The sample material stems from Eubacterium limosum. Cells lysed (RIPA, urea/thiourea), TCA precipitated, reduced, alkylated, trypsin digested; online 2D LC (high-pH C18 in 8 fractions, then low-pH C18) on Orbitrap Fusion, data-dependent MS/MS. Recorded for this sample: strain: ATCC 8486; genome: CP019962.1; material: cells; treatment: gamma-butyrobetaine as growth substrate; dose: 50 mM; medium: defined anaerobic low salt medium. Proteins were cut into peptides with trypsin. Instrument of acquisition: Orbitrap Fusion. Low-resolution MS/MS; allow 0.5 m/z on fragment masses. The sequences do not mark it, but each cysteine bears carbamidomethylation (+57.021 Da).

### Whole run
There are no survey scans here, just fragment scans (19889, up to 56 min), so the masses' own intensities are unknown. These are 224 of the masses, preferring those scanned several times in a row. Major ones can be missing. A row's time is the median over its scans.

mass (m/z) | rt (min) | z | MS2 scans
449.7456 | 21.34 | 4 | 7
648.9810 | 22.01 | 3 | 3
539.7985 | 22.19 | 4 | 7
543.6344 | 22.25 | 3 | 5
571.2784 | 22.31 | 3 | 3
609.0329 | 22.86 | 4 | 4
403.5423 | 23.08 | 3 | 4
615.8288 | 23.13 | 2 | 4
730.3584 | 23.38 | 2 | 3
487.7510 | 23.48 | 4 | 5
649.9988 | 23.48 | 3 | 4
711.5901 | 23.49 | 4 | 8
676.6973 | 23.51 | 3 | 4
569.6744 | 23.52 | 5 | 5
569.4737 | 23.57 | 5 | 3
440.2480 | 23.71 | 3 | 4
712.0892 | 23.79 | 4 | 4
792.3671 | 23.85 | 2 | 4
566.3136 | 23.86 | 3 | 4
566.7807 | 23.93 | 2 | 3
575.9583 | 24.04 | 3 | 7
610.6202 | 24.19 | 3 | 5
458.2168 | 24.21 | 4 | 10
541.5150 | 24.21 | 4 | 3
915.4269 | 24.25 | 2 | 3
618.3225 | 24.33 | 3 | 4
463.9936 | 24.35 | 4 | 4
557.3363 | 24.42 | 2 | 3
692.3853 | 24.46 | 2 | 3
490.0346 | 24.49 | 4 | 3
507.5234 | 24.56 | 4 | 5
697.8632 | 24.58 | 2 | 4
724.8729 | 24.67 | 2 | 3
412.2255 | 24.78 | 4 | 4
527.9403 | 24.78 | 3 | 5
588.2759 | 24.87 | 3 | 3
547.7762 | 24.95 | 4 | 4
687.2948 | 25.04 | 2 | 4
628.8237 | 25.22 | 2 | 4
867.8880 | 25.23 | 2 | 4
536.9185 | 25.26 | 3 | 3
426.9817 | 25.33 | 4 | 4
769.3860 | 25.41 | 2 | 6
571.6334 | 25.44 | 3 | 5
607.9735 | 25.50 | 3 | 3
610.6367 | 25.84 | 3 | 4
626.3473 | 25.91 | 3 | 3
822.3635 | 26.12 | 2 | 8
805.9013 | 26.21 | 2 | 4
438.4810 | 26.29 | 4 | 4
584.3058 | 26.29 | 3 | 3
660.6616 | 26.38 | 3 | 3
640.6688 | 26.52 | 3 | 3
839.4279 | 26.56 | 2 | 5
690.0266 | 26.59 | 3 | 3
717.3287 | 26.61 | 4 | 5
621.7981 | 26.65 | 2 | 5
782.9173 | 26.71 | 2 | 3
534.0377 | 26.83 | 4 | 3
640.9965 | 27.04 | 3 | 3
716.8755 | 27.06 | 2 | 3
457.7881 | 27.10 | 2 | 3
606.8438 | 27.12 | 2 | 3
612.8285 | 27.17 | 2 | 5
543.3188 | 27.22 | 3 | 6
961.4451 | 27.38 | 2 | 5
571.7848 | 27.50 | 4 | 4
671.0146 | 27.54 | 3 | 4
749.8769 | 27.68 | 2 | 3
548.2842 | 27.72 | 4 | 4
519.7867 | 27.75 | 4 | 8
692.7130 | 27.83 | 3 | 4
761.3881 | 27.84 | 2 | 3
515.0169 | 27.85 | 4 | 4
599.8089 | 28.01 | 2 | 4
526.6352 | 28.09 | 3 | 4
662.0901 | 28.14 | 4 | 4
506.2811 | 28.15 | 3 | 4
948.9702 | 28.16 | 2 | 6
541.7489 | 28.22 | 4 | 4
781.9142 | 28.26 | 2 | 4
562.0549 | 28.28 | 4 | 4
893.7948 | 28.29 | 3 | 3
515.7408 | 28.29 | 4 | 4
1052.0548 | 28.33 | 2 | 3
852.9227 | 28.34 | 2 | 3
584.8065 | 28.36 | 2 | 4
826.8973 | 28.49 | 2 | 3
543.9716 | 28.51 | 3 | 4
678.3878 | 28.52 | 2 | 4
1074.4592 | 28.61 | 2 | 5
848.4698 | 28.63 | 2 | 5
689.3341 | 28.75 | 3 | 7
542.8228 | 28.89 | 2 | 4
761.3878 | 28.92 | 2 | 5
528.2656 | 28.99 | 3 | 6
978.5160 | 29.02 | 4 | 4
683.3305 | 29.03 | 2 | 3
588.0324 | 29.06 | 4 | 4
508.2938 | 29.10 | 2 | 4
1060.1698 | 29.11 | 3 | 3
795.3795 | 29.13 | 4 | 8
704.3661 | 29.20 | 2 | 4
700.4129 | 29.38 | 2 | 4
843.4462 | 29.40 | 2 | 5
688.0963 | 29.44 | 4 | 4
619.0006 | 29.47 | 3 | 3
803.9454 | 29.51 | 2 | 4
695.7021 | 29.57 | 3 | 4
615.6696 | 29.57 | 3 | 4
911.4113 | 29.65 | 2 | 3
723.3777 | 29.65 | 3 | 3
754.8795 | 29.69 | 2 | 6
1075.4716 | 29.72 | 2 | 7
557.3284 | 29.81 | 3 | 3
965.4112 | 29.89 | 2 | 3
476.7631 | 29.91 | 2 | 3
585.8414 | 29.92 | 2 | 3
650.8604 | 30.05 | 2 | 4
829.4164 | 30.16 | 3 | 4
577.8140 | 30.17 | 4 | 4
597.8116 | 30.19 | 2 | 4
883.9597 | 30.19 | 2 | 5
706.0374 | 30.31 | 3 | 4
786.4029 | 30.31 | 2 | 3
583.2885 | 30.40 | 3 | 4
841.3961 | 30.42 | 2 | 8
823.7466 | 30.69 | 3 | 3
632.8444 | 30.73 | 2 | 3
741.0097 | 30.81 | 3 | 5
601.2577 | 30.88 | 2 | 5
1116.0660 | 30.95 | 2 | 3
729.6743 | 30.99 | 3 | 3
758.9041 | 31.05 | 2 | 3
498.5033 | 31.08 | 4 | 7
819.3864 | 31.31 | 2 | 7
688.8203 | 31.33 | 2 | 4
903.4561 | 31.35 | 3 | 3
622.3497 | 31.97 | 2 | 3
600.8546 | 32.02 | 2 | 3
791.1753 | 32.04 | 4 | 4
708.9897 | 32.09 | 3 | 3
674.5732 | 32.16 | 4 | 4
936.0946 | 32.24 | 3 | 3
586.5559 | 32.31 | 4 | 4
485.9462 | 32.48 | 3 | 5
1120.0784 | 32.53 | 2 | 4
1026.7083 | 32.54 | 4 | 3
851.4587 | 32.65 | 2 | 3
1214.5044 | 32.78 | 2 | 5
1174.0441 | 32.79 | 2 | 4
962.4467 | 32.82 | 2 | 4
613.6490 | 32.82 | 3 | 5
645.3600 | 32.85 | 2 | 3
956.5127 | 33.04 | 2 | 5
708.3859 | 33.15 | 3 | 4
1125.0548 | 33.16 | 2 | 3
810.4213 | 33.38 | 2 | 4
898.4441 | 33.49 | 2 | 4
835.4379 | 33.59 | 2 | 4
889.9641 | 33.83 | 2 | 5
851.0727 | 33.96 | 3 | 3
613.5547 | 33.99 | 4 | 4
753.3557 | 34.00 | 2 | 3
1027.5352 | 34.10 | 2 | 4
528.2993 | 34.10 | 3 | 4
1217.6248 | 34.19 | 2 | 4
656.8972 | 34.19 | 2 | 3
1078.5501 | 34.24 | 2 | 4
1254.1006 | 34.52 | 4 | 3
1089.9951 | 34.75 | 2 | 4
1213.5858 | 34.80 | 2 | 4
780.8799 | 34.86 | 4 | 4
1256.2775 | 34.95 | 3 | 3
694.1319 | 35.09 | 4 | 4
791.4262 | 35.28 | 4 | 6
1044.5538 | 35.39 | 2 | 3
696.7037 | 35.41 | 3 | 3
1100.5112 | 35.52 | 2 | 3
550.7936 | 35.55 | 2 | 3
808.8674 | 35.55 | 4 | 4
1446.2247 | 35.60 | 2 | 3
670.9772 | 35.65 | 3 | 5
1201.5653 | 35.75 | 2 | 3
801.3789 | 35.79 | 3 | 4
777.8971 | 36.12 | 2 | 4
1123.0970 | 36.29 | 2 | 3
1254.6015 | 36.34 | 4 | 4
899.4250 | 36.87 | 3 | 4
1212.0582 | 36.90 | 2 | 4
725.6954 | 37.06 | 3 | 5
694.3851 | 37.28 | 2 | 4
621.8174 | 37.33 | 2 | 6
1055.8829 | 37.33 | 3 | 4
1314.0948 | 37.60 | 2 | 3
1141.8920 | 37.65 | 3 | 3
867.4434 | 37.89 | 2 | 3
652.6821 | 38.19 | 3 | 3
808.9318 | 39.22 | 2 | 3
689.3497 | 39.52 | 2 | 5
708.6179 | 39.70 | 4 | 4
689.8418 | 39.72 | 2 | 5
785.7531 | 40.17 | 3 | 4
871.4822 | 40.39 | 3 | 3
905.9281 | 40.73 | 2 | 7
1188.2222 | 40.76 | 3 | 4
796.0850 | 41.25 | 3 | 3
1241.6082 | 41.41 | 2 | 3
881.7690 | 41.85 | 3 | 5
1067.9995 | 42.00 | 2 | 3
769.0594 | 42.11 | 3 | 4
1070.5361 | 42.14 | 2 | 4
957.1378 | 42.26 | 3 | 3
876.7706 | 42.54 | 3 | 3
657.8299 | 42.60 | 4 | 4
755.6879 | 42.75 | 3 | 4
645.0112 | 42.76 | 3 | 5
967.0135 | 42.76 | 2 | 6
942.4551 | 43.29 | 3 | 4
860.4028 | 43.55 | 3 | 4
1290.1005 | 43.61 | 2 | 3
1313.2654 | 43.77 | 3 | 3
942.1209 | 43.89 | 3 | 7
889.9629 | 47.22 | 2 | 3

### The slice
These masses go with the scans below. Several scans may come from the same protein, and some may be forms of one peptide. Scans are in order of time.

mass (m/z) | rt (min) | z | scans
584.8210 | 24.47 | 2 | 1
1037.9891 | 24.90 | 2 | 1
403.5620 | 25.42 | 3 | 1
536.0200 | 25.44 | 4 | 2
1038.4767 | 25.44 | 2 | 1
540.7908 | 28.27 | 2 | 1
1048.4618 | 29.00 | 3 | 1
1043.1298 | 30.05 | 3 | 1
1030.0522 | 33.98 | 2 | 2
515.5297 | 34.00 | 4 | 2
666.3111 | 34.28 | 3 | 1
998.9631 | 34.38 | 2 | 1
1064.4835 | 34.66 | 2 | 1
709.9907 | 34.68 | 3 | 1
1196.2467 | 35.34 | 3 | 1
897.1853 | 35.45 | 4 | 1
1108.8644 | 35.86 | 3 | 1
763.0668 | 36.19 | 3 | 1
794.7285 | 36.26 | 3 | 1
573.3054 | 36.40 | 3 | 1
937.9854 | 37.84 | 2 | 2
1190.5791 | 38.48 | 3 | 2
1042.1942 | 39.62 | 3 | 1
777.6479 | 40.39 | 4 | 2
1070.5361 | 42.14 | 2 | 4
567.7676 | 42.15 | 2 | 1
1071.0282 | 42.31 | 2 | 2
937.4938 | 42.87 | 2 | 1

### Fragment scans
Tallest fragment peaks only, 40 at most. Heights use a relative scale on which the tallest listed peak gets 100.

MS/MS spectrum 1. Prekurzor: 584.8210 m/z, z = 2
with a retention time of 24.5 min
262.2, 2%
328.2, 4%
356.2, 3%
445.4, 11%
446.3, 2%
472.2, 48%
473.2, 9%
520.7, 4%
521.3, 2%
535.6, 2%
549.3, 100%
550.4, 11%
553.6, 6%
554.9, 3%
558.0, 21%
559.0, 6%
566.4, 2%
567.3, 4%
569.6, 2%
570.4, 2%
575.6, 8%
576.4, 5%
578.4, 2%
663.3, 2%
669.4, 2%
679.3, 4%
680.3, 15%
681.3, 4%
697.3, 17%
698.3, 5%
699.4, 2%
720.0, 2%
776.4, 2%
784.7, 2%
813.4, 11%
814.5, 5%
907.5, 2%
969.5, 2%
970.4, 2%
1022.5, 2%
Peaks accounted for: 262.2 is y2, 472.2 is y4, 813.4 is y7, 520.7 is y10^2+, 549.3 is y11^2+, 356.2 is b5, 697.3 is b8, 907.5 is b10, 679.3 is b8-H2O, 680.3 is b8-NH3, 776.4 is b9-H2O, 328.2 is a5, 473.2 is y4 isotope, 698.3 is b8 isotope, 814.5 is y7 isotope
Proposed peptides: {"AGAGVNNIPIDK": "99%"}

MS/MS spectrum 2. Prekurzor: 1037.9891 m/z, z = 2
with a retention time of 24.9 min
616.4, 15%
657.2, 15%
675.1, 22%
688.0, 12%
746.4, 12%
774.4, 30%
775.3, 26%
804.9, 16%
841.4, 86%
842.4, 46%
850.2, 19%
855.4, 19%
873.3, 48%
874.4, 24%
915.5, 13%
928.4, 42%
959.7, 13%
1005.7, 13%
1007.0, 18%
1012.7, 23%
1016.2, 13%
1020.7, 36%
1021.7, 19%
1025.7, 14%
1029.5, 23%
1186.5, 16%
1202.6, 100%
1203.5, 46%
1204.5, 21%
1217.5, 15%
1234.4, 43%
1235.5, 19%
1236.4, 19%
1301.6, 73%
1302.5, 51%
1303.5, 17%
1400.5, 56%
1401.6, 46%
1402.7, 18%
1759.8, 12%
Peaks accounted for: 616.4 is y6, 841.4 is y9, 928.4 is y10, 1202.6 is y12, 1301.6 is y13, 1400.5 is y14, 850.2 is y17^2+, 675.1 is b6, 774.4 is b7, 873.3 is b8, 1234.4 is b11, 657.2 is b6-H2O, 855.4 is b8-H2O, 1016.2 is b9-NH3, 1217.5 is b11-NH3, 746.4 is a7, 842.4 is y9 isotope, 874.4 is b8 isotope, 1203.5 is y12 isotope, 1235.5 is b11 isotope, 1302.5 is y13 isotope, 1401.6 is y14 isotope
Proposed peptides: {"CSEQGIVVCNSPGANANAVK": "90%"}

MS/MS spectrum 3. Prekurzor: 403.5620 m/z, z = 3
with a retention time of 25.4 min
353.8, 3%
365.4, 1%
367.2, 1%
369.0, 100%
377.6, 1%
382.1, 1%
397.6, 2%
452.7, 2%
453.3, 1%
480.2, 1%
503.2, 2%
Peaks accounted for: nothing assigned
Proposed peptides: unidentified

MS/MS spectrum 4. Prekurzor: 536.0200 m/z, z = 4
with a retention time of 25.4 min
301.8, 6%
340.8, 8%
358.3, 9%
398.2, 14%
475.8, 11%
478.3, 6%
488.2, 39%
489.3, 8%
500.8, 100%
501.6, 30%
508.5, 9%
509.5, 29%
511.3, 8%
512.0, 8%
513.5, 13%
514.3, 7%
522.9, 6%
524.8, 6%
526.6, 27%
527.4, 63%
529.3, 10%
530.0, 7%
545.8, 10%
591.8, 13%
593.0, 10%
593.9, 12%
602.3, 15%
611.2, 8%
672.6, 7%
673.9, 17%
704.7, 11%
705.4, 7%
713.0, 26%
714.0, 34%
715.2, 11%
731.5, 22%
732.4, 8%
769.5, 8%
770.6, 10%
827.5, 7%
Peaks accounted for: 488.2 is y4, 602.3 is y5, 301.8 is y5^2+, 358.3 is y6^2+, 593.9 is y10^2+, 673.9 is y11^2+, 731.5 is y12^2+, 340.8 is b7^2+, 398.2 is b8^2+, 478.3 is b9^2+, 714.0 is b13^2+, 770.6 is b14^2+, 489.3 is y4 isotope
Proposed peptides: {"VHTGLTADCTKLEINPEDK": "99%"}

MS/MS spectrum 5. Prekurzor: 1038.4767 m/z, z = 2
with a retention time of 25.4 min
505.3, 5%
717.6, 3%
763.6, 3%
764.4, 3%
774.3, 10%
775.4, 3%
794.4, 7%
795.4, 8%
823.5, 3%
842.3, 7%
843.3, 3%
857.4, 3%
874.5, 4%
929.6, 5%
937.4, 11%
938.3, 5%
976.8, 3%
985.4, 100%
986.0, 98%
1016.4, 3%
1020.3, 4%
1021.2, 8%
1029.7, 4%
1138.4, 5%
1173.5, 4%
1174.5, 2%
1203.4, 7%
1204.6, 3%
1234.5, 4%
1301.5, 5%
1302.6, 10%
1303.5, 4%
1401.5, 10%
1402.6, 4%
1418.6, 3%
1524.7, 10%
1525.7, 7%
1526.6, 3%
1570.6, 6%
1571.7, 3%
Peaks accounted for: 842.3 is y9, 929.6 is y10, 1203.4 is y12, 1302.6 is y13, 1401.5 is y14, 505.3 is b4, 774.3 is b7, 1234.5 is b11, 1016.4 is b9-NH3, 1029.7 is parent-H2O^2+, 775.4 is b7 isotope, 843.3 is y9 isotope, 1204.6 is y12 isotope, 1402.6 is y14 isotope
Proposed peptides: {"CSEQGIVVCNSPGAN(deam)ANAVK": "45%", "CSEQGIVVCNSPGANAN(deam)AVK": "30%"}
The peaks do not settle the modification site.

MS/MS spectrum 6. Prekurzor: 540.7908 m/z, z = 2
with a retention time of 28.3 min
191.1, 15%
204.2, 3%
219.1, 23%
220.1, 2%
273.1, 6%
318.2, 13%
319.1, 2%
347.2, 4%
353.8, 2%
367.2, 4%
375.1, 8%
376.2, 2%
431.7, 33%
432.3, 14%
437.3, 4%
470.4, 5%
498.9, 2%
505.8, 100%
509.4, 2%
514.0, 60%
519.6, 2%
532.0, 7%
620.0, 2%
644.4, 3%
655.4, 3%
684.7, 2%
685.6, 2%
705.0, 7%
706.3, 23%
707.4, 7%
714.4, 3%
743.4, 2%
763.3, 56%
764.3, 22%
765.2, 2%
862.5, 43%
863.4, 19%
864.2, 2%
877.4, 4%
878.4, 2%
Peaks accounted for: 204.2 is y2, 367.2 is y3, 706.3 is y6, 353.8 is y6^2+, 763.3 is y7, 862.5 is y8, 431.7 is y8^2+, 219.1 is b2, 318.2 is b3, 375.1 is b4, 714.4 is b7, 877.4 is b8, 191.1 is a2, 347.2 is a4, 532.0 is parent-H2O^2+, 376.2 is b4 isotope, 707.4 is y6 isotope, 764.3 is y7 isotope, 863.4 is y8 isotope, 878.4 is b8 isotope
Proposed peptides: {"AFVGPELYGK": "99%"}

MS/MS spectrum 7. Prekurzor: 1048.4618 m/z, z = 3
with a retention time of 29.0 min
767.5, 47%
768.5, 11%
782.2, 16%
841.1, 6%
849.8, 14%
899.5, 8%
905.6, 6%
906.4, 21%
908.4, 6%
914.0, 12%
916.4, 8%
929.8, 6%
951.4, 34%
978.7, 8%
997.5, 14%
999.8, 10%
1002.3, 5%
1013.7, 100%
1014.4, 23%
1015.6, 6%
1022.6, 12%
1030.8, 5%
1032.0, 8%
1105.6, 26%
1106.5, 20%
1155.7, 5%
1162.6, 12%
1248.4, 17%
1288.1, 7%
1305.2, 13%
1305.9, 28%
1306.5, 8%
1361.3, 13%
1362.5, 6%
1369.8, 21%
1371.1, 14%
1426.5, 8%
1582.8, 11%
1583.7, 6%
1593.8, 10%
Peaks accounted for: 767.5 is y13^2+, 849.8 is y14^2+, 906.4 is y15^2+, 1162.6 is y20^2+, 1248.4 is y22^2+, 1305.2 is y23^2+, 1369.8 is y24^2+, 1426.5 is y25^2+, 951.4 is y25^3+, 1306.5 is y11-NH3, 916.4 is b8-NH3, 1014.4 is b9-H2O, 999.8 is y17^2+ or y26-H2O^3+
Proposed peptides: {"EYLENGNIVNSVNYPNCSM(ox)GVCN(deam)SVHR": "35%", "EYLENGNIVNSVN(deam)YPNCSM(ox)GVCNSVHR": "15%", "EYLEN(deam)GNIVNSVNYPNCSM(ox)GVCNSVHR": "15%", "EYLENGN(deam)IVNSVNYPNCSM(ox)GVCNSVHR": "5%"}
The peaks do not settle the modification site.

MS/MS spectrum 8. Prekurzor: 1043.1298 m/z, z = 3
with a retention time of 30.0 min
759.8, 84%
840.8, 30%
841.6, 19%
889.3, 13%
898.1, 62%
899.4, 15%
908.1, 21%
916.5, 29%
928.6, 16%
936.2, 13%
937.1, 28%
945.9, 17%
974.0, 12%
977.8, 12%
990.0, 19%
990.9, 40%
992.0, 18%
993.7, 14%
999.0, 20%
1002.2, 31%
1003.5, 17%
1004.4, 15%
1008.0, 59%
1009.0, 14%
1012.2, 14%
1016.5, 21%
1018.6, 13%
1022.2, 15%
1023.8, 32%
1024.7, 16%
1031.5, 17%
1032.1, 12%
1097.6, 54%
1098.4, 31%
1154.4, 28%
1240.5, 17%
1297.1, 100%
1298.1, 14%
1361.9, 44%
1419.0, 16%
Peaks accounted for: 928.6 is y8, 759.8 is y13^2+, 840.8 is y14^2+, 898.1 is y15^2+, 990.9 is y17^2+, 1097.6 is y19^2+, 1154.4 is y20^2+, 1297.1 is y23^2+, 1361.9 is y24^2+, 945.9 is y25^3+, 1016.5 is b9-NH3
Proposed peptides: {"EYLEN(deam)GNIVNSVNYPNCSMGVCNSVHR": "50%", "EYLENGN(deam)IVNSVNYPNCSMGVCNSVHR": "10%", "EYLENGNIVN(deam)SVNYPNCSMGVCNSVHR": "10%"}
The peaks do not settle the modification site.

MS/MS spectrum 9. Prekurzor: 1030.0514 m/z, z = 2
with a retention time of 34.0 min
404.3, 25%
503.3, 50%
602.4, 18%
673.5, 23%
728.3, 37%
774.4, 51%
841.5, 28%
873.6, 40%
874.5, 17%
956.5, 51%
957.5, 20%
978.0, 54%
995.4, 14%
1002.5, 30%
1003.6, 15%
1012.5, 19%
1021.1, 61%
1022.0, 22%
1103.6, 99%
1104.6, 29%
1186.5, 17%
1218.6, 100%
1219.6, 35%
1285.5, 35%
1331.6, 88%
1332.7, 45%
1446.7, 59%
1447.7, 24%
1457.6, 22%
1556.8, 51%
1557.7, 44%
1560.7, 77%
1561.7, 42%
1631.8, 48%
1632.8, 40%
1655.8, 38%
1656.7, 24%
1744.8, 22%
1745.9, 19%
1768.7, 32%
Peaks accounted for: 404.3 is y4, 503.3 is y5, 602.4 is y6, 673.5 is y7, 774.4 is y8, 873.6 is y9, 1002.5 is y10, 1103.6 is y11, 1218.6 is y12, 1331.6 is y13, 1446.7 is y14, 1560.7 is y15, 1631.8 is y16, 1744.8 is y17, 728.3 is b7, 841.5 is b8, 956.5 is b9, 1186.5 is b11, 1285.5 is b12, 1457.6 is b14, 1556.8 is b15, 1655.8 is b16, 1768.7 is b17, 1021.1 is parent-H2O^2+, 874.5 is y9 isotope, 957.5 is b9 isotope, 1003.6 is y10 isotope, 1104.6 is y11 isotope, 1219.6 is y12 isotope, 1332.7 is y13 isotope, 1447.7 is y14 isotope, 1557.7 is b15 isotope, 1561.7 is y15 isotope, 1632.8 is y16 isotope, 1656.7 is b16 isotope, 1745.9 is y17 isotope
Proposed peptides: {"GKELANDLDTEVTAVVLGSK": "99%"}

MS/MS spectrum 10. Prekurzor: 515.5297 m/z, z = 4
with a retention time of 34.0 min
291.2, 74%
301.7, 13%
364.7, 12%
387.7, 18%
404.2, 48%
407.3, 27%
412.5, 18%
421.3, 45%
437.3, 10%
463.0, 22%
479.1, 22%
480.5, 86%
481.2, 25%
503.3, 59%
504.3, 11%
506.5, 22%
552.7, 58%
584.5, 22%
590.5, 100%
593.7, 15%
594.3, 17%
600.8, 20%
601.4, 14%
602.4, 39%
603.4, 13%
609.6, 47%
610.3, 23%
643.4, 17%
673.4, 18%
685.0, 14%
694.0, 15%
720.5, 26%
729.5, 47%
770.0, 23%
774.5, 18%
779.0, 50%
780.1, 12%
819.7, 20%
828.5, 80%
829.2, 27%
The same neutral mass as scan 9, in a different charge state and at about the same time. The peaks in common include that scan's y4, y5, y6, y7 and y8.
Peaks accounted for: 291.2 is y3, 404.2 is y4, 503.3 is y5, 602.4 is y6, 301.7 is y6^2+, 673.4 is y7, 774.5 is y8, 387.7 is y8^2+, 437.3 is y9^2+, 552.7 is y11^2+, 364.7 is b7^2+, 421.3 is b8^2+, 593.7 is b11^2+, 643.4 is b12^2+, 694.0 is b13^2+, 729.5 is b14^2+, 779.0 is b15^2+, 828.5 is b16^2+, 481.2 is b5-H2O, 685.0 is b13-H2O^2+, 720.5 is b14-H2O^2+, 770.0 is b15-H2O^2+, 504.3 is y5 isotope, 603.4 is y6 isotope
Proposed peptides: {"GKELANDLDTEVTAVVLGSK": "99%"}

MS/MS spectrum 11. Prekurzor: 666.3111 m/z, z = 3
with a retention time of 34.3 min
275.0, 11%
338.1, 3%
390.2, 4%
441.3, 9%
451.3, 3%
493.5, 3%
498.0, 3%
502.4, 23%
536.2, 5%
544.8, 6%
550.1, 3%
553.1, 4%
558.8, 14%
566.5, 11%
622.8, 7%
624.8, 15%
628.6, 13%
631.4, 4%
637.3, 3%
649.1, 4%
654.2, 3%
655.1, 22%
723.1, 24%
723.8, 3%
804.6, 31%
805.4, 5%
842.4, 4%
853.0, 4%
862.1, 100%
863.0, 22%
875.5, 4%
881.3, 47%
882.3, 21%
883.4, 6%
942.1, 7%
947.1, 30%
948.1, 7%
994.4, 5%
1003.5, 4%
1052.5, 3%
Peaks accounted for: 637.3 is y5, 881.3 is y7, 441.3 is y7^2+, 994.4 is y8, 498.0 is y8^2+, 566.5 is y9^2+, 622.8 is y10^2+, 723.1 is y12^2+, 804.6 is y13^2+, 862.1 is y14^2+, 942.1 is y15^2+, 628.6 is y15^3+, 275.0 is b2, 390.2 is b3, 553.1 is b4, 1003.5 is b8, 502.4 is b8^2+, 558.8 is b9^2+, 875.5 is b14^2+, 536.2 is b4-NH3, 649.1 is b5-NH3, 882.3 is y7 isotope
Proposed peptides: {"NCDYISLHIPFMEETK": "99%"}

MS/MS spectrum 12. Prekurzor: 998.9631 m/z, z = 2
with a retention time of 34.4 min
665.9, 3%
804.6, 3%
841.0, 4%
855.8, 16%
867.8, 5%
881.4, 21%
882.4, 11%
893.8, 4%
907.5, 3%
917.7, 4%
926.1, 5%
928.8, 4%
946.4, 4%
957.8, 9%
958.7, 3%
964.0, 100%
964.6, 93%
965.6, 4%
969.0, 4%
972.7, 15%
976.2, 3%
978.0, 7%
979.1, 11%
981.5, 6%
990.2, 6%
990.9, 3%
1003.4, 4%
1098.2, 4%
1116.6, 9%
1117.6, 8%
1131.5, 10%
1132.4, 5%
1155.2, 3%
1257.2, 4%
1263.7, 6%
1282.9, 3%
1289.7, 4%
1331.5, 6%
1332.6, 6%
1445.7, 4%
The same neutral mass as scan 11, in a different charge state and at about the same time. The peaks in common include scan 11's b8, y7 and y13^2+.
Peaks accounted for: 881.4 is y7, 1131.5 is y9, 1331.5 is y11, 804.6 is y13^2+, 1003.4 is b8, 1116.6 is b9, 882.4 is y7 isotope, 1117.6 is b9 isotope, 1132.4 is y9 isotope
Proposed peptides: {"NCDYISLHIPFMEETK": "90%"}

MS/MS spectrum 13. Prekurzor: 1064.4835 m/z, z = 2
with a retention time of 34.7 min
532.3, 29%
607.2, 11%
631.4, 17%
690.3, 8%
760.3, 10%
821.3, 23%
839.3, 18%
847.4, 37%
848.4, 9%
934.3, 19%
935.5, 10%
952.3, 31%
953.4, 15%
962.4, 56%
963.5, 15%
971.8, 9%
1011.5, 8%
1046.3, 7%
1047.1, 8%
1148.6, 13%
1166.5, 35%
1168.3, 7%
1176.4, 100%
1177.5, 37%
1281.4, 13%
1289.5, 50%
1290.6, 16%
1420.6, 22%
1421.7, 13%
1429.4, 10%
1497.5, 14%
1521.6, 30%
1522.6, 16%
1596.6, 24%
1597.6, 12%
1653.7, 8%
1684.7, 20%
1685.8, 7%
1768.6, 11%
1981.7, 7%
Peaks accounted for: 532.3 is y5, 631.4 is y6, 760.3 is y7, 847.4 is y8, 962.4 is y9, 1176.4 is y11, 1289.5 is y12, 1420.6 is y13, 1521.6 is y14, 1684.7 is y15, 971.8 is y17^2+, 607.2 is b5, 839.3 is b7, 952.3 is b8, 1166.5 is b10, 1281.4 is b11, 1497.5 is b13, 1596.6 is b14, 1653.7 is b15, 1768.6 is b16, 1981.7 is b18, 690.3 is b6-H2O, 821.3 is b7-H2O, 934.3 is b8-H2O, 848.4 is y8 isotope, 935.5 is b8-H2O isotope, 953.4 is b8 isotope, 963.5 is y9 isotope, 1177.5 is y11 isotope, 1290.6 is y12 isotope, 1421.7 is y13 isotope, 1522.6 is y14 isotope, 1597.6 is b14 isotope, 1685.8 is y15 isotope
Proposed peptides: {"GEWAYTMIDVDSEVGDNVK": "99%"}

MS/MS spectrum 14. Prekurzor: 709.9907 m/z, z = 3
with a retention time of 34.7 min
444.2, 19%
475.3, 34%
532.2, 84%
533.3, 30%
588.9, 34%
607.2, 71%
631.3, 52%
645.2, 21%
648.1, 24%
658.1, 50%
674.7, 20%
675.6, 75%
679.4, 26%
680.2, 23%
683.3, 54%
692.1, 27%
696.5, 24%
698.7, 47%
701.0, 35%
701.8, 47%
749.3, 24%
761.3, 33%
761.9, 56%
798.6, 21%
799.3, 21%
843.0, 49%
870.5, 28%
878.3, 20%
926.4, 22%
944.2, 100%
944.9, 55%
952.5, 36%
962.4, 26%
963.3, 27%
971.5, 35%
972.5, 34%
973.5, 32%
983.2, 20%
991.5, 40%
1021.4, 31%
The same neutral mass as scan 13, at another charge and at about the same time. The peaks in common include that scan's b5, b8, y5, y6, y9 and y17^2+.
Peaks accounted for: 475.3 is y4, 532.2 is y5, 631.3 is y6, 962.4 is y9, 588.9 is y11^2+, 645.2 is y12^2+, 761.3 is y14^2+, 843.0 is y15^2+, 878.3 is y16^2+, 971.5 is y17^2+, 444.2 is b4, 607.2 is b5, 952.5 is b8, 749.3 is b13^2+, 799.3 is b14^2+, 991.5 is b18^2+, 533.3 is y5 isotope
Proposed peptides: {"GEWAYTMIDVDSEVGDNVK": "99%"}

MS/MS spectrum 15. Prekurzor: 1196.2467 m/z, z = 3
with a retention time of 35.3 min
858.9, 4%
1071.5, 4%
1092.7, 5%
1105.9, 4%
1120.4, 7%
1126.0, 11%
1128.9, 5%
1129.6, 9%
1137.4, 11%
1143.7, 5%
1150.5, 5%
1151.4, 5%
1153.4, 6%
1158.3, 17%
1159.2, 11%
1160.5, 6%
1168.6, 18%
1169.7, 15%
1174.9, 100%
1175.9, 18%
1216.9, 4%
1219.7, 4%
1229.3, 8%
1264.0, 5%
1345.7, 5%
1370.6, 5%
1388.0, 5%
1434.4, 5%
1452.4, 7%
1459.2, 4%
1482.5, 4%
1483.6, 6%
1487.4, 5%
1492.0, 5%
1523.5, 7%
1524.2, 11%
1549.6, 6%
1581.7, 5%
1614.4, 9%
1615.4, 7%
Peaks accounted for: 858.9 is y15^2+, 1137.4 is y20^2+, 1388.0 is y24^2+, 1452.4 is y25^2+, 1523.5 is y27^2+, 1126.0 is y30^3+, 1158.3 is y31^3+, 1549.6 is b28^2+, 1614.4 is b29^2+
Proposed peptides: {"LPTNDAAECEVIKEEVAGLSDHM(ox)NVEVMEIVK via the M+1 peak": "60%", "LPTNDAAECEVIKEEVAGLSDHMNVEVM(ox)EIVK via the M+1 peak": "25%"}
The peaks do not settle the modification site.

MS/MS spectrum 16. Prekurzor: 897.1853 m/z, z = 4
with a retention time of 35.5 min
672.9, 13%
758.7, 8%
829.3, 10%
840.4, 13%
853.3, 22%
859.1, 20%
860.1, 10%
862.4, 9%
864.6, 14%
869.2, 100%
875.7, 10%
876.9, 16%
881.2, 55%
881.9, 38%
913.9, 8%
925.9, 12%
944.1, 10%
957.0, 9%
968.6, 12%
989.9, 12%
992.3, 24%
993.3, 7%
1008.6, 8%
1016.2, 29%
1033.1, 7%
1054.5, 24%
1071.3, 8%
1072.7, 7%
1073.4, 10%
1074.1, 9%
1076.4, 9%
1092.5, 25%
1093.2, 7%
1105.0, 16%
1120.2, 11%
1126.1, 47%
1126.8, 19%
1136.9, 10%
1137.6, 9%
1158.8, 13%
Peaks accounted for: 1076.4 is y9, 859.1 is y15^2+, 944.1 is y17^2+, 1008.6 is y18^2+, 758.7 is y20^3+, 829.3 is y22^3+, 1126.1 is y30^3+, 672.9 is y18^3+ or y11^2+, 1073.4 is y19^2+ or a10
Proposed peptides: {"LPTNDAAECEVIKEEVAGLSDHMNVEVM(ox)EIVK": "55%", "LPTNDAAECEVIKEEVAGLSDHM(ox)NVEVMEIVK": "40%"}
The peaks do not settle the modification site.

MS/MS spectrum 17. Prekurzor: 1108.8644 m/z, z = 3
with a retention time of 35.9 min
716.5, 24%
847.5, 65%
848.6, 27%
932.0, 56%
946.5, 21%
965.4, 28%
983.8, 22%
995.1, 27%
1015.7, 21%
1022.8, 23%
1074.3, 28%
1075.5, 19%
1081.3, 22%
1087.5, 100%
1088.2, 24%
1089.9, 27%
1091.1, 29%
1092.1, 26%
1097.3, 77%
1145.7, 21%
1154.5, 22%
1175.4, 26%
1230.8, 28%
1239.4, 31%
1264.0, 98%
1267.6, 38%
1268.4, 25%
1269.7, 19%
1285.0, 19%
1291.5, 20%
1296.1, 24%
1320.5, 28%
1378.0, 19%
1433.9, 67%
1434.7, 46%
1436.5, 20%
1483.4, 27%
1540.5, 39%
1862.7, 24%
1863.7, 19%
Peaks accounted for: 716.5 is y6, 847.5 is y7, 946.5 is y8, 1291.5 is y11, 1862.7 is y16, 932.0 is y16^2+, 1089.9 is y20^2+, 1264.0 is y23^2+, 1320.5 is y24^2+, 1433.9 is y26^2+, 1483.4 is y27^2+, 1540.5 is y28^2+, 1145.7 is b10, 1074.3 is b20^2+, 1239.4 is b23^2+, 1015.7 is b9-NH3, 848.6 is y7 isotope, 1863.7 is y16 isotope
Proposed peptides: {"M(ox)PNVINIPHLGASTPESEENCAVMAVEELR via the M+1 peak": "85%"}

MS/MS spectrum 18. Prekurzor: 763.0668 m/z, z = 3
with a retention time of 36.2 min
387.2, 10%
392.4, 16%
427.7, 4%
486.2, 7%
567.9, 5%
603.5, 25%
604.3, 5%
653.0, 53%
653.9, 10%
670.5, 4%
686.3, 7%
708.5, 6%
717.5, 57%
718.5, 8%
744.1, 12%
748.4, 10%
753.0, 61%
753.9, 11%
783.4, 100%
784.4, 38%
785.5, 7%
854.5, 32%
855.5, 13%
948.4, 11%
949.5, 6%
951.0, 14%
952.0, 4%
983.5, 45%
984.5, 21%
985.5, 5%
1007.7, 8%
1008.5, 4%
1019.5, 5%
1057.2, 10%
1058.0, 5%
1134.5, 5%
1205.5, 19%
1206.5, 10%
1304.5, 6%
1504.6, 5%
Peaks accounted for: 387.2 is y3, 686.3 is y6, 783.4 is y7, 392.4 is y7^2+, 854.5 is y8, 427.7 is y8^2+, 983.5 is y9, 670.5 is y13^2+, 748.4 is b6, 948.4 is b8, 1019.5 is b9, 1134.5 is b10, 567.9 is b10^2+, 1205.5 is b11, 603.5 is b11^2+, 1304.5 is b12, 653.0 is b12^2+, 717.5 is b13^2+, 1504.6 is b14, 753.0 is b14^2+, 951.0 is b18^2+, 1007.7 is b19^2+, 1057.2 is b20^2+, 708.5 is b13-H2O^2+, 744.1 is b14-H2O^2+, 784.4 is y7 isotope, 855.5 is y8 isotope, 949.5 is b8 isotope, 984.5 is y9 isotope, 1206.5 is b11 isotope
Proposed peptides: {"LLDENYTVADAVEAPDAILVR": "99%"}

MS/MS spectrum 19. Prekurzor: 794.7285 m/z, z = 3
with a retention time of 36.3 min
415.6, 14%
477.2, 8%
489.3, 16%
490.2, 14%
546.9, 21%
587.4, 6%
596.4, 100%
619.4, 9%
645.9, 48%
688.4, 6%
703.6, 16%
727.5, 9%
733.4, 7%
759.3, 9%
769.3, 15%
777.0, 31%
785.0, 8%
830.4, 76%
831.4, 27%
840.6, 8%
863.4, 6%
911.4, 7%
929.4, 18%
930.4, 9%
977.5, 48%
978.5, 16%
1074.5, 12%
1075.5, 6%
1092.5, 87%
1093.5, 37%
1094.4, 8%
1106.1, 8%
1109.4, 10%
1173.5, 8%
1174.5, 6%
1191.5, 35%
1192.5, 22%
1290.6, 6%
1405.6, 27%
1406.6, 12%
Peaks accounted for: 490.2 is y4, 619.4 is y5, 733.4 is y6, 830.4 is y7, 415.6 is y7^2+, 977.5 is y8, 489.3 is y8^2+, 727.5 is y12^2+, 688.4 is b7, 929.4 is b10, 596.4 is b12^2+, 1405.6 is b14, 703.6 is b14^2+, 777.0 is b15^2+, 769.3 is b8-H2O, 911.4 is b10-H2O, 1109.4 is b21-H2O^2+, 759.3 is a8, 546.9 is b11^2+ or y9^2+, 645.9 is y11^2+ or b13^2+, 1074.5 is y9-H2O or b11-H2O, 1092.5 is y9 or b11, 1173.5 is y10-H2O or b12-H2O, 1191.5 is y10 or b12, 831.4 is y7 isotope, 930.4 is b10 isotope, 978.5 is y8 isotope, 1406.6 is b14 isotope
Proposed peptides: {"TALEDGTVAAYVVDFPNEETLK": "99%"}

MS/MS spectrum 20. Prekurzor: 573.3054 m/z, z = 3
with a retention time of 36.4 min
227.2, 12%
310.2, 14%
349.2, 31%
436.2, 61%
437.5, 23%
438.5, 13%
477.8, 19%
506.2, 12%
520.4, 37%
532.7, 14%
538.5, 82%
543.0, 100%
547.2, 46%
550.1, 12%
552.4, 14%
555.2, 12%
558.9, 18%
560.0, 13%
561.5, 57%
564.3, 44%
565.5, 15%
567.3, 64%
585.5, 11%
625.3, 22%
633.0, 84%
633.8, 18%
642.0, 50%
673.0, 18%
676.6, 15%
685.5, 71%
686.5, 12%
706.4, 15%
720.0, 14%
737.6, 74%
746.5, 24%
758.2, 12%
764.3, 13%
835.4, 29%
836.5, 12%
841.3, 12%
Peaks accounted for: 349.2 is y3, 436.2 is y4, 764.3 is y8, 532.7 is y11^2+, 746.5 is y15^2+, 227.2 is b2, 841.3 is b8, 477.8 is b9^2+, 506.2 is b10^2+, 585.5 is b12^2+, 642.0 is b13^2+, 685.5 is b14^2+, 633.0 is b13-H2O^2+, 676.6 is b14-H2O^2+, 720.0 is b15-H2O^2+, 567.3 is parent-H2O^3+
Proposed peptides: {"LLEDLADALGGTISSSR": "90%"}

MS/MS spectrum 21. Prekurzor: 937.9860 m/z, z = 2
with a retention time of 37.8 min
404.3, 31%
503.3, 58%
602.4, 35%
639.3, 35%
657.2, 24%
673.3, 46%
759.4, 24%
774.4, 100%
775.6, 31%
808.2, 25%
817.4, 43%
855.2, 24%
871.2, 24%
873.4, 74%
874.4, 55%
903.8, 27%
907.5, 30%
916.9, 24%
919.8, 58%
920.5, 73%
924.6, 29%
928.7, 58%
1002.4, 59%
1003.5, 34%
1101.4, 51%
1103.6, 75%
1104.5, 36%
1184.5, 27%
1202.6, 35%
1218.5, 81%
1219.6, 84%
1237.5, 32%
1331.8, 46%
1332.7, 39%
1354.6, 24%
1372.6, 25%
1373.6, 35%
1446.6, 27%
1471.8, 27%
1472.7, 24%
Against scan 9, this peptide measures about 184.13 Da lighter. Shared peaks include that scan's y5, y6, y7, y8, y11, y12, y13 and y14. Shifted by that mass: that scan's b8 to 657.2 (b6 here), b12 to 1101.4 (b10 here), b15 to 1372.6 (b13 here), b16 to 1471.8 (b14 here).
Peaks accounted for: 404.3 is y4, 503.3 is y5, 602.4 is y6, 673.3 is y7, 774.4 is y8, 1103.6 is y11, 1218.5 is y12, 1331.8 is y13, 1446.6 is y14, 817.4 is y16^2+, 657.2 is b6, 1101.4 is b10, 1202.6 is b11, 1372.6 is b13, 1471.8 is b14, 639.3 is b6-H2O, 855.2 is b8-H2O, 1184.5 is b11-H2O, 1354.6 is b13-H2O, 873.4 is y9 or b8, 1002.4 is b9 or y10, 928.7 is parent-H2O^2+, 1104.5 is y11 isotope, 1332.7 is y13 isotope, 1472.7 is b14 isotope
Proposed peptides: {"ELAN(deam)DLDTEVTAVVLGSK": "90%"}

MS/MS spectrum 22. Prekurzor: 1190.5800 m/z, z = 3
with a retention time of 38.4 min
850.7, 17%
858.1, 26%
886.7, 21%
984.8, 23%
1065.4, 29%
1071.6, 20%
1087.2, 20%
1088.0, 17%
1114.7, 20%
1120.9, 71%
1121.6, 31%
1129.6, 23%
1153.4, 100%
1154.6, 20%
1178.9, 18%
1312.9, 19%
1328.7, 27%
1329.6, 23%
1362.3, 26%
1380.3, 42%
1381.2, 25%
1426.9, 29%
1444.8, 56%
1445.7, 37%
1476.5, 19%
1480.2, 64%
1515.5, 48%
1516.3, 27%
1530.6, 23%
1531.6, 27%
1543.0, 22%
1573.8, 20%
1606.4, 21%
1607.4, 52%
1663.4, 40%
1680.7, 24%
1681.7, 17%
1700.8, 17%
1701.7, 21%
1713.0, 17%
Peaks accounted for: 1328.7 is y11, 1530.6 is y13, 1700.8 is y15, 886.7 is y16^2+, 1515.5 is y27^2+, 1087.2 is y29^3+, 1680.7 is y30^2+, 1153.4 is y31^3+, 1121.6 is b21^2+, 1312.9 is b24^2+, 1362.3 is b25^2+, 1426.9 is b26^2+, 1476.5 is b27^2+, 984.8 is b27^3+, 1606.4 is b29^2+, 1065.4 is y19^2+ or b29-H2O^3+, 1329.6 is y11 isotope, 1531.6 is y13 isotope, 1701.7 is y15 isotope
Proposed peptides: {"LPTNDAAECEVIKEEVAGLSDHMNVEVMEIVK": "90%"}

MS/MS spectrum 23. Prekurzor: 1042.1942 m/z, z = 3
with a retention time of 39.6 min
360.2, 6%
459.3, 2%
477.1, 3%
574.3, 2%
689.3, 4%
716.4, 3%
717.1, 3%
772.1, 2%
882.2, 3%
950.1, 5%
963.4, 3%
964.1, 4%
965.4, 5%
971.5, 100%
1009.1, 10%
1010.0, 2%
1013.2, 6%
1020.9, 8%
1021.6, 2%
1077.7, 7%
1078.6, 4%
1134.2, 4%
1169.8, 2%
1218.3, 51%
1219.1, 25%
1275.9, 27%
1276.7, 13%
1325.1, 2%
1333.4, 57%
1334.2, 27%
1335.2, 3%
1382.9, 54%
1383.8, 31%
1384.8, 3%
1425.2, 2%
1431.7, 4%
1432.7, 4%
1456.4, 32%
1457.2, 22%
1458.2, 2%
Peaks accounted for: 1431.7 is y12, 716.4 is y12^2+, 882.2 is y15^2+, 963.4 is y16^2+, 1013.2 is y17^2+, 1077.7 is y18^2+, 1134.2 is y19^2+, 1218.3 is y21^2+, 1275.9 is y22^2+, 1333.4 is y23^2+, 1382.9 is y24^2+, 1456.4 is y25^2+, 971.5 is y25^3+, 1009.1 is y26^3+, 360.2 is b3, 459.3 is b4, 574.3 is b5, 689.3 is b6, 772.1 is y13-H2O^2+, 1432.7 is y12 isotope
Proposed peptides: {"VIM(ox)VDDPALEVYTTEPYVHAFTEIINK via the M+1 peak": "99%"}

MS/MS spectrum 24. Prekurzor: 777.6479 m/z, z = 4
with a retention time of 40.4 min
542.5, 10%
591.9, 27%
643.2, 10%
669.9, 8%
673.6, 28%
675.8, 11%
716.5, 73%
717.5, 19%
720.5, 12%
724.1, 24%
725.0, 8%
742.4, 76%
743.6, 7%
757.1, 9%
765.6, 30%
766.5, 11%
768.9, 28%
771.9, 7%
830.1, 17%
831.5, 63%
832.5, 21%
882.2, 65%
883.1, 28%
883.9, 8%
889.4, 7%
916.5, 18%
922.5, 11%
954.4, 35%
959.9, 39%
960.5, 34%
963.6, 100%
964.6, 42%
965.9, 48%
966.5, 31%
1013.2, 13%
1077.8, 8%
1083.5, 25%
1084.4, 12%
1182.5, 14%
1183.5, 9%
Peaks accounted for: 716.5 is y12^2+, 831.5 is y14^2+, 882.2 is y15^2+, 963.6 is y16^2+, 1013.2 is y17^2+, 675.8 is y17^3+, 889.4 is y23^3+, 965.9 is y25^3+, 954.4 is b9, 1083.5 is b10, 1182.5 is b11, 724.1 is b13^2+, 771.9 is y13-H2O^2+, 765.6 is b14-H2O^2+, 830.1 is b15-H2O^2+, 959.9 is b17-H2O^2+ or y25-H2O^3+, 1077.8 is y18^2+ or b19-H2O^2+, 1084.4 is b10 isotope, 1183.5 is b11 isotope
Proposed peptides: {"VIMVDDPALEVYTTEPYVHAFTEIINK": "90%"}

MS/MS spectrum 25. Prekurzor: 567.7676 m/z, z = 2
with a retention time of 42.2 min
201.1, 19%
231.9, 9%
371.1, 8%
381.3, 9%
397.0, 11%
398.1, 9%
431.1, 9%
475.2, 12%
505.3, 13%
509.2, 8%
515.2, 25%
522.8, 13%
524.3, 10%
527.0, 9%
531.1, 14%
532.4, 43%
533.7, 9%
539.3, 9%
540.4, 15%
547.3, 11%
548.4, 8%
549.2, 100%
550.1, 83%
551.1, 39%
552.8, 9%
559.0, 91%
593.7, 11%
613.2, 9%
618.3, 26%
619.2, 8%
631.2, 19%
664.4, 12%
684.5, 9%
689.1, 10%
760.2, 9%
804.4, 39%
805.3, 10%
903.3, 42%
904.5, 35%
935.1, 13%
Peaks accounted for: 618.3 is y5, 689.1 is y6, 804.4 is y7, 903.3 is y8, 532.4 is y9^2+, 231.9 is b2, 760.2 is b7, 559.0 is parent-H2O^2+, 619.2 is y5 isotope, 805.3 is y7 isotope
Proposed peptides: {"ACVDAGWVEK": "99%"}

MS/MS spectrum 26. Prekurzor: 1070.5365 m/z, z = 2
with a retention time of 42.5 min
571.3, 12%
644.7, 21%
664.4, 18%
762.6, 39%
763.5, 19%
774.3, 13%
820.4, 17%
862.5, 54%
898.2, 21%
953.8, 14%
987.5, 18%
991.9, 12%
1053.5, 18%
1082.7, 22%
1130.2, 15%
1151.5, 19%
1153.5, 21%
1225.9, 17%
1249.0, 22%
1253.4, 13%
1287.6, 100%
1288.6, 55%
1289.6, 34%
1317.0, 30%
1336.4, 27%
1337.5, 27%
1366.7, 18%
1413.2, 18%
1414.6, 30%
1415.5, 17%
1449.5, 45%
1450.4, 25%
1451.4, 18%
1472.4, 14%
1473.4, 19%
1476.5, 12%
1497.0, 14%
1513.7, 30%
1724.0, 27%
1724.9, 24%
Peaks accounted for: 664.4 is y6, 820.4 is y8, 1082.7 is y10, 1153.5 is y11, 1366.7 is y13, 1513.7 is y14, 1724.0 is y16, 862.5 is y16^2+, 898.2 is y17^2+, 774.3 is b7, 987.5 is b9, 1476.5 is b14, 1724.9 is y16 isotope
Proposed peptides: {"DETAPIFNVADFGVVGDVFK": "90%"}

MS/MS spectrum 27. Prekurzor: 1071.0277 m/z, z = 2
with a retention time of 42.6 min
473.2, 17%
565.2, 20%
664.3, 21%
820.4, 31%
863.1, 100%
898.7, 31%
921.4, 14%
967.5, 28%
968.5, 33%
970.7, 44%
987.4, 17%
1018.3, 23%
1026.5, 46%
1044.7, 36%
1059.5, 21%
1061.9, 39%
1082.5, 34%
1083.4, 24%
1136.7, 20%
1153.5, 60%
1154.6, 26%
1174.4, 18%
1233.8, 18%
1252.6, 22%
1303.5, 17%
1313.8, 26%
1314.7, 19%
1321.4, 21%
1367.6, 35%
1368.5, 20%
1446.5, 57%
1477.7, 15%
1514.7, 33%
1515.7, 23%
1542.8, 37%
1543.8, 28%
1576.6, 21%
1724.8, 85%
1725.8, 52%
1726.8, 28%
Relative to scan 26, the neutral mass is about 0.98 Da heavier. Recurring here: that scan's y6, y8, y10 and y11.
Peaks accounted for: 565.2 is y5, 664.3 is y6, 820.4 is y8, 967.5 is y9, 1082.5 is y10, 1153.5 is y11, 1252.6 is y12, 1367.6 is y13, 1514.7 is y14, 1724.8 is y16, 863.1 is y16^2+, 898.7 is y17^2+, 1059.5 is b10, 1174.4 is b11, 1321.4 is b12, 1477.7 is b14, 1576.6 is b15, 1303.5 is b12-H2O, 1061.9 is parent-H2O^2+, 1083.4 is y10 isotope, 1154.6 is y11 isotope, 1368.5 is y13 isotope, 1515.7 is y14 isotope, 1725.8 is y16 isotope
Proposed peptides: {"DETAPIFN(deam)VADFGVVGDVFK": "98%"}

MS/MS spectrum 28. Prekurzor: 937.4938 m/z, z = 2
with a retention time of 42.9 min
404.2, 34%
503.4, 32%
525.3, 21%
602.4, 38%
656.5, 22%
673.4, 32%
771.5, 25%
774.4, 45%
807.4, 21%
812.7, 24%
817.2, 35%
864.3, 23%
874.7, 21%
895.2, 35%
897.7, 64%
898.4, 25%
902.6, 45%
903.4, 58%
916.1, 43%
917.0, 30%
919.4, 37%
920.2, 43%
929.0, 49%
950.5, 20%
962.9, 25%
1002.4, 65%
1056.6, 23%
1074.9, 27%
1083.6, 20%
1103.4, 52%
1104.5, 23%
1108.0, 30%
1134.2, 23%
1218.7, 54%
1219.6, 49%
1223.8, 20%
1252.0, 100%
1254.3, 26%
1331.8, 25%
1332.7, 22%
Against scan 21, this peptide measures about 0.98 Da lighter. The peaks in common include scan 21's y4, y5, y6, y7, y8, y11, y12 and y13.
Peaks accounted for: 404.2 is y4, 503.4 is y5, 602.4 is y6, 673.4 is y7, 774.4 is y8, 1002.4 is y10, 1103.4 is y11, 1218.7 is y12, 1331.8 is y13, 771.5 is b7, 807.4 is y16-H2O^2+, 525.3 is b5-H2O, 1083.6 is b10-NH3, 656.5 is b6 or y7-NH3, 1104.5 is y11 isotope, 1219.6 is y12 isotope, 1332.7 is y13 isotope
Proposed peptides: {"ELANDLDTEVTAVVLGSK": "99%"}

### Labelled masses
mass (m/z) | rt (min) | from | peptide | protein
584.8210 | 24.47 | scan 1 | AGAGVNNIPIDK | D-3-phosphoglycerate dehydrogenase (A0AAC9W1P4)
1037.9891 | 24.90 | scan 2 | CSEQGIVVCNSPGANANAVK | D-3-phosphoglycerate dehydrogenase (A0AAC9W1P4)
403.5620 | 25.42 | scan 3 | unassigned | -
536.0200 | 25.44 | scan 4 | VHTGLTADCTKLEINPEDK | Electron transfer flavoprotein subunit alpha (A0A0U3GD27)
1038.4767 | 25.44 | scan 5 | CSEQGIVVCNSPGAN(deam)ANAVK (only a guess) | D-3-phosphoglycerate dehydrogenase (A0AAC9W1P4), if the peptide is right
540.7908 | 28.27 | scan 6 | AFVGPELYGK | D-3-phosphoglycerate dehydrogenase (A0AAC9W1P4)
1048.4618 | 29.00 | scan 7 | EYLENGNIVNSVNYPNCSM(ox)GVCN(deam)SVHR (only a guess) | D-3-phosphoglycerate dehydrogenase (A0AAC9W1P4), if the peptide is right
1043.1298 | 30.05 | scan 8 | EYLEN(deam)GNIVNSVNYPNCSMGVCNSVHR (uncertain) | D-3-phosphoglycerate dehydrogenase (A0AAC9W1P4), if the peptide is right
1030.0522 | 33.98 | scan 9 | GKELANDLDTEVTAVVLGSK | Electron transfer flavoprotein subunit alpha (A0A0U3GD27)
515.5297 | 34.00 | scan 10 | GKELANDLDTEVTAVVLGSK | Electron transfer flavoprotein subunit alpha (A0A0U3GD27)
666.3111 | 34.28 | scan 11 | NCDYISLHIPFMEETK | D-3-phosphoglycerate dehydrogenase (A0AAC9W1P4)
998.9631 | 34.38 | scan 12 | NCDYISLHIPFMEETK | D-3-phosphoglycerate dehydrogenase (A0AAC9W1P4)
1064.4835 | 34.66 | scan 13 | GEWAYTMIDVDSEVGDNVK | D-3-phosphoglycerate dehydrogenase (A0AAC9W1P4)
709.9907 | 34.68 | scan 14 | GEWAYTMIDVDSEVGDNVK | D-3-phosphoglycerate dehydrogenase (A0AAC9W1P4)
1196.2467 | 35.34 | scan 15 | LPTNDAAECEVIKEEVAGLSDHM(ox)NVEVMEIVK via the M+1 peak (site uncertain) | Electron transfer flavoprotein subunit alpha (A0A0U3GD27)
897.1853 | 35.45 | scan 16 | LPTNDAAECEVIKEEVAGLSDHMNVEVM(ox)EIVK (site uncertain) | Electron transfer flavoprotein subunit alpha (A0A0U3GD27)
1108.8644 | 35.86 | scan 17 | M(ox)PNVINIPHLGASTPESEENCAVMAVEELR via the M+1 peak | D-3-phosphoglycerate dehydrogenase (A0AAC9W1P4)
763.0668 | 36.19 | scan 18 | LLDENYTVADAVEAPDAILVR | D-3-phosphoglycerate dehydrogenase (A0AAC9W1P4)
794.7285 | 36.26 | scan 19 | TALEDGTVAAYVVDFPNEETLK | D-3-phosphoglycerate dehydrogenase (A0AAC9W1P4)
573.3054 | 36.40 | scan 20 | LLEDLADALGGTISSSR | Electron transfer flavoprotein subunit alpha (A0A0U3GD27)
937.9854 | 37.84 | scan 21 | ELAN(deam)DLDTEVTAVVLGSK | Electron transfer flavoprotein subunit alpha (A0A0U3GD27)
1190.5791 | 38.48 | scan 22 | LPTNDAAECEVIKEEVAGLSDHMNVEVMEIVK | Electron transfer flavoprotein subunit alpha (A0A0U3GD27)
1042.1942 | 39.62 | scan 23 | VIM(ox)VDDPALEVYTTEPYVHAFTEIINK via the M+1 peak | Electron transfer flavoprotein subunit alpha (A0A0U3GD27)
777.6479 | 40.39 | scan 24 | VIMVDDPALEVYTTEPYVHAFTEIINK | Electron transfer flavoprotein subunit alpha (A0A0U3GD27)
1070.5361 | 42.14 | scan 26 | DETAPIFNVADFGVVGDVFK | Electron transfer flavoprotein subunit alpha (A0A0U3GD27)
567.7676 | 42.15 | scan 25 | ACVDAGWVEK | Electron transfer flavoprotein subunit alpha (A0A0U3GD27)
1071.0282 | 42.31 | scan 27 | DETAPIFN(deam)VADFGVVGDVFK | Electron transfer flavoprotein subunit alpha (A0A0U3GD27)
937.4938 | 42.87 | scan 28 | ELANDLDTEVTAVVLGSK | Electron transfer flavoprotein subunit alpha (A0A0U3GD27)

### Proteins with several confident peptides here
- Scans 1, 2, 6, 11, 12, 13, 14, 17, 18 and 19: 8 peptides of D-3-phosphoglycerate dehydrogenase (B2M23_00270, A0AAC9W1P4). These scans cover residues 18-38, 57-88, 129-138, 194-209, 242-293 and 355-373 of its 389 residues. Scans 5, 7 and 8 may belong here too.
- Scans 4, 9, 10, 15, 16, 20, 21, 22, 23, 24, 25, 26, 27 and 28: 8 peptides of Electron transfer flavoprotein subunit alpha (B2M23_01170, A0A0U3GD27). These scans cover residues 31-50, 66-92, 117-135, 172-203, 232-258 and 301-320 of its 336 residues.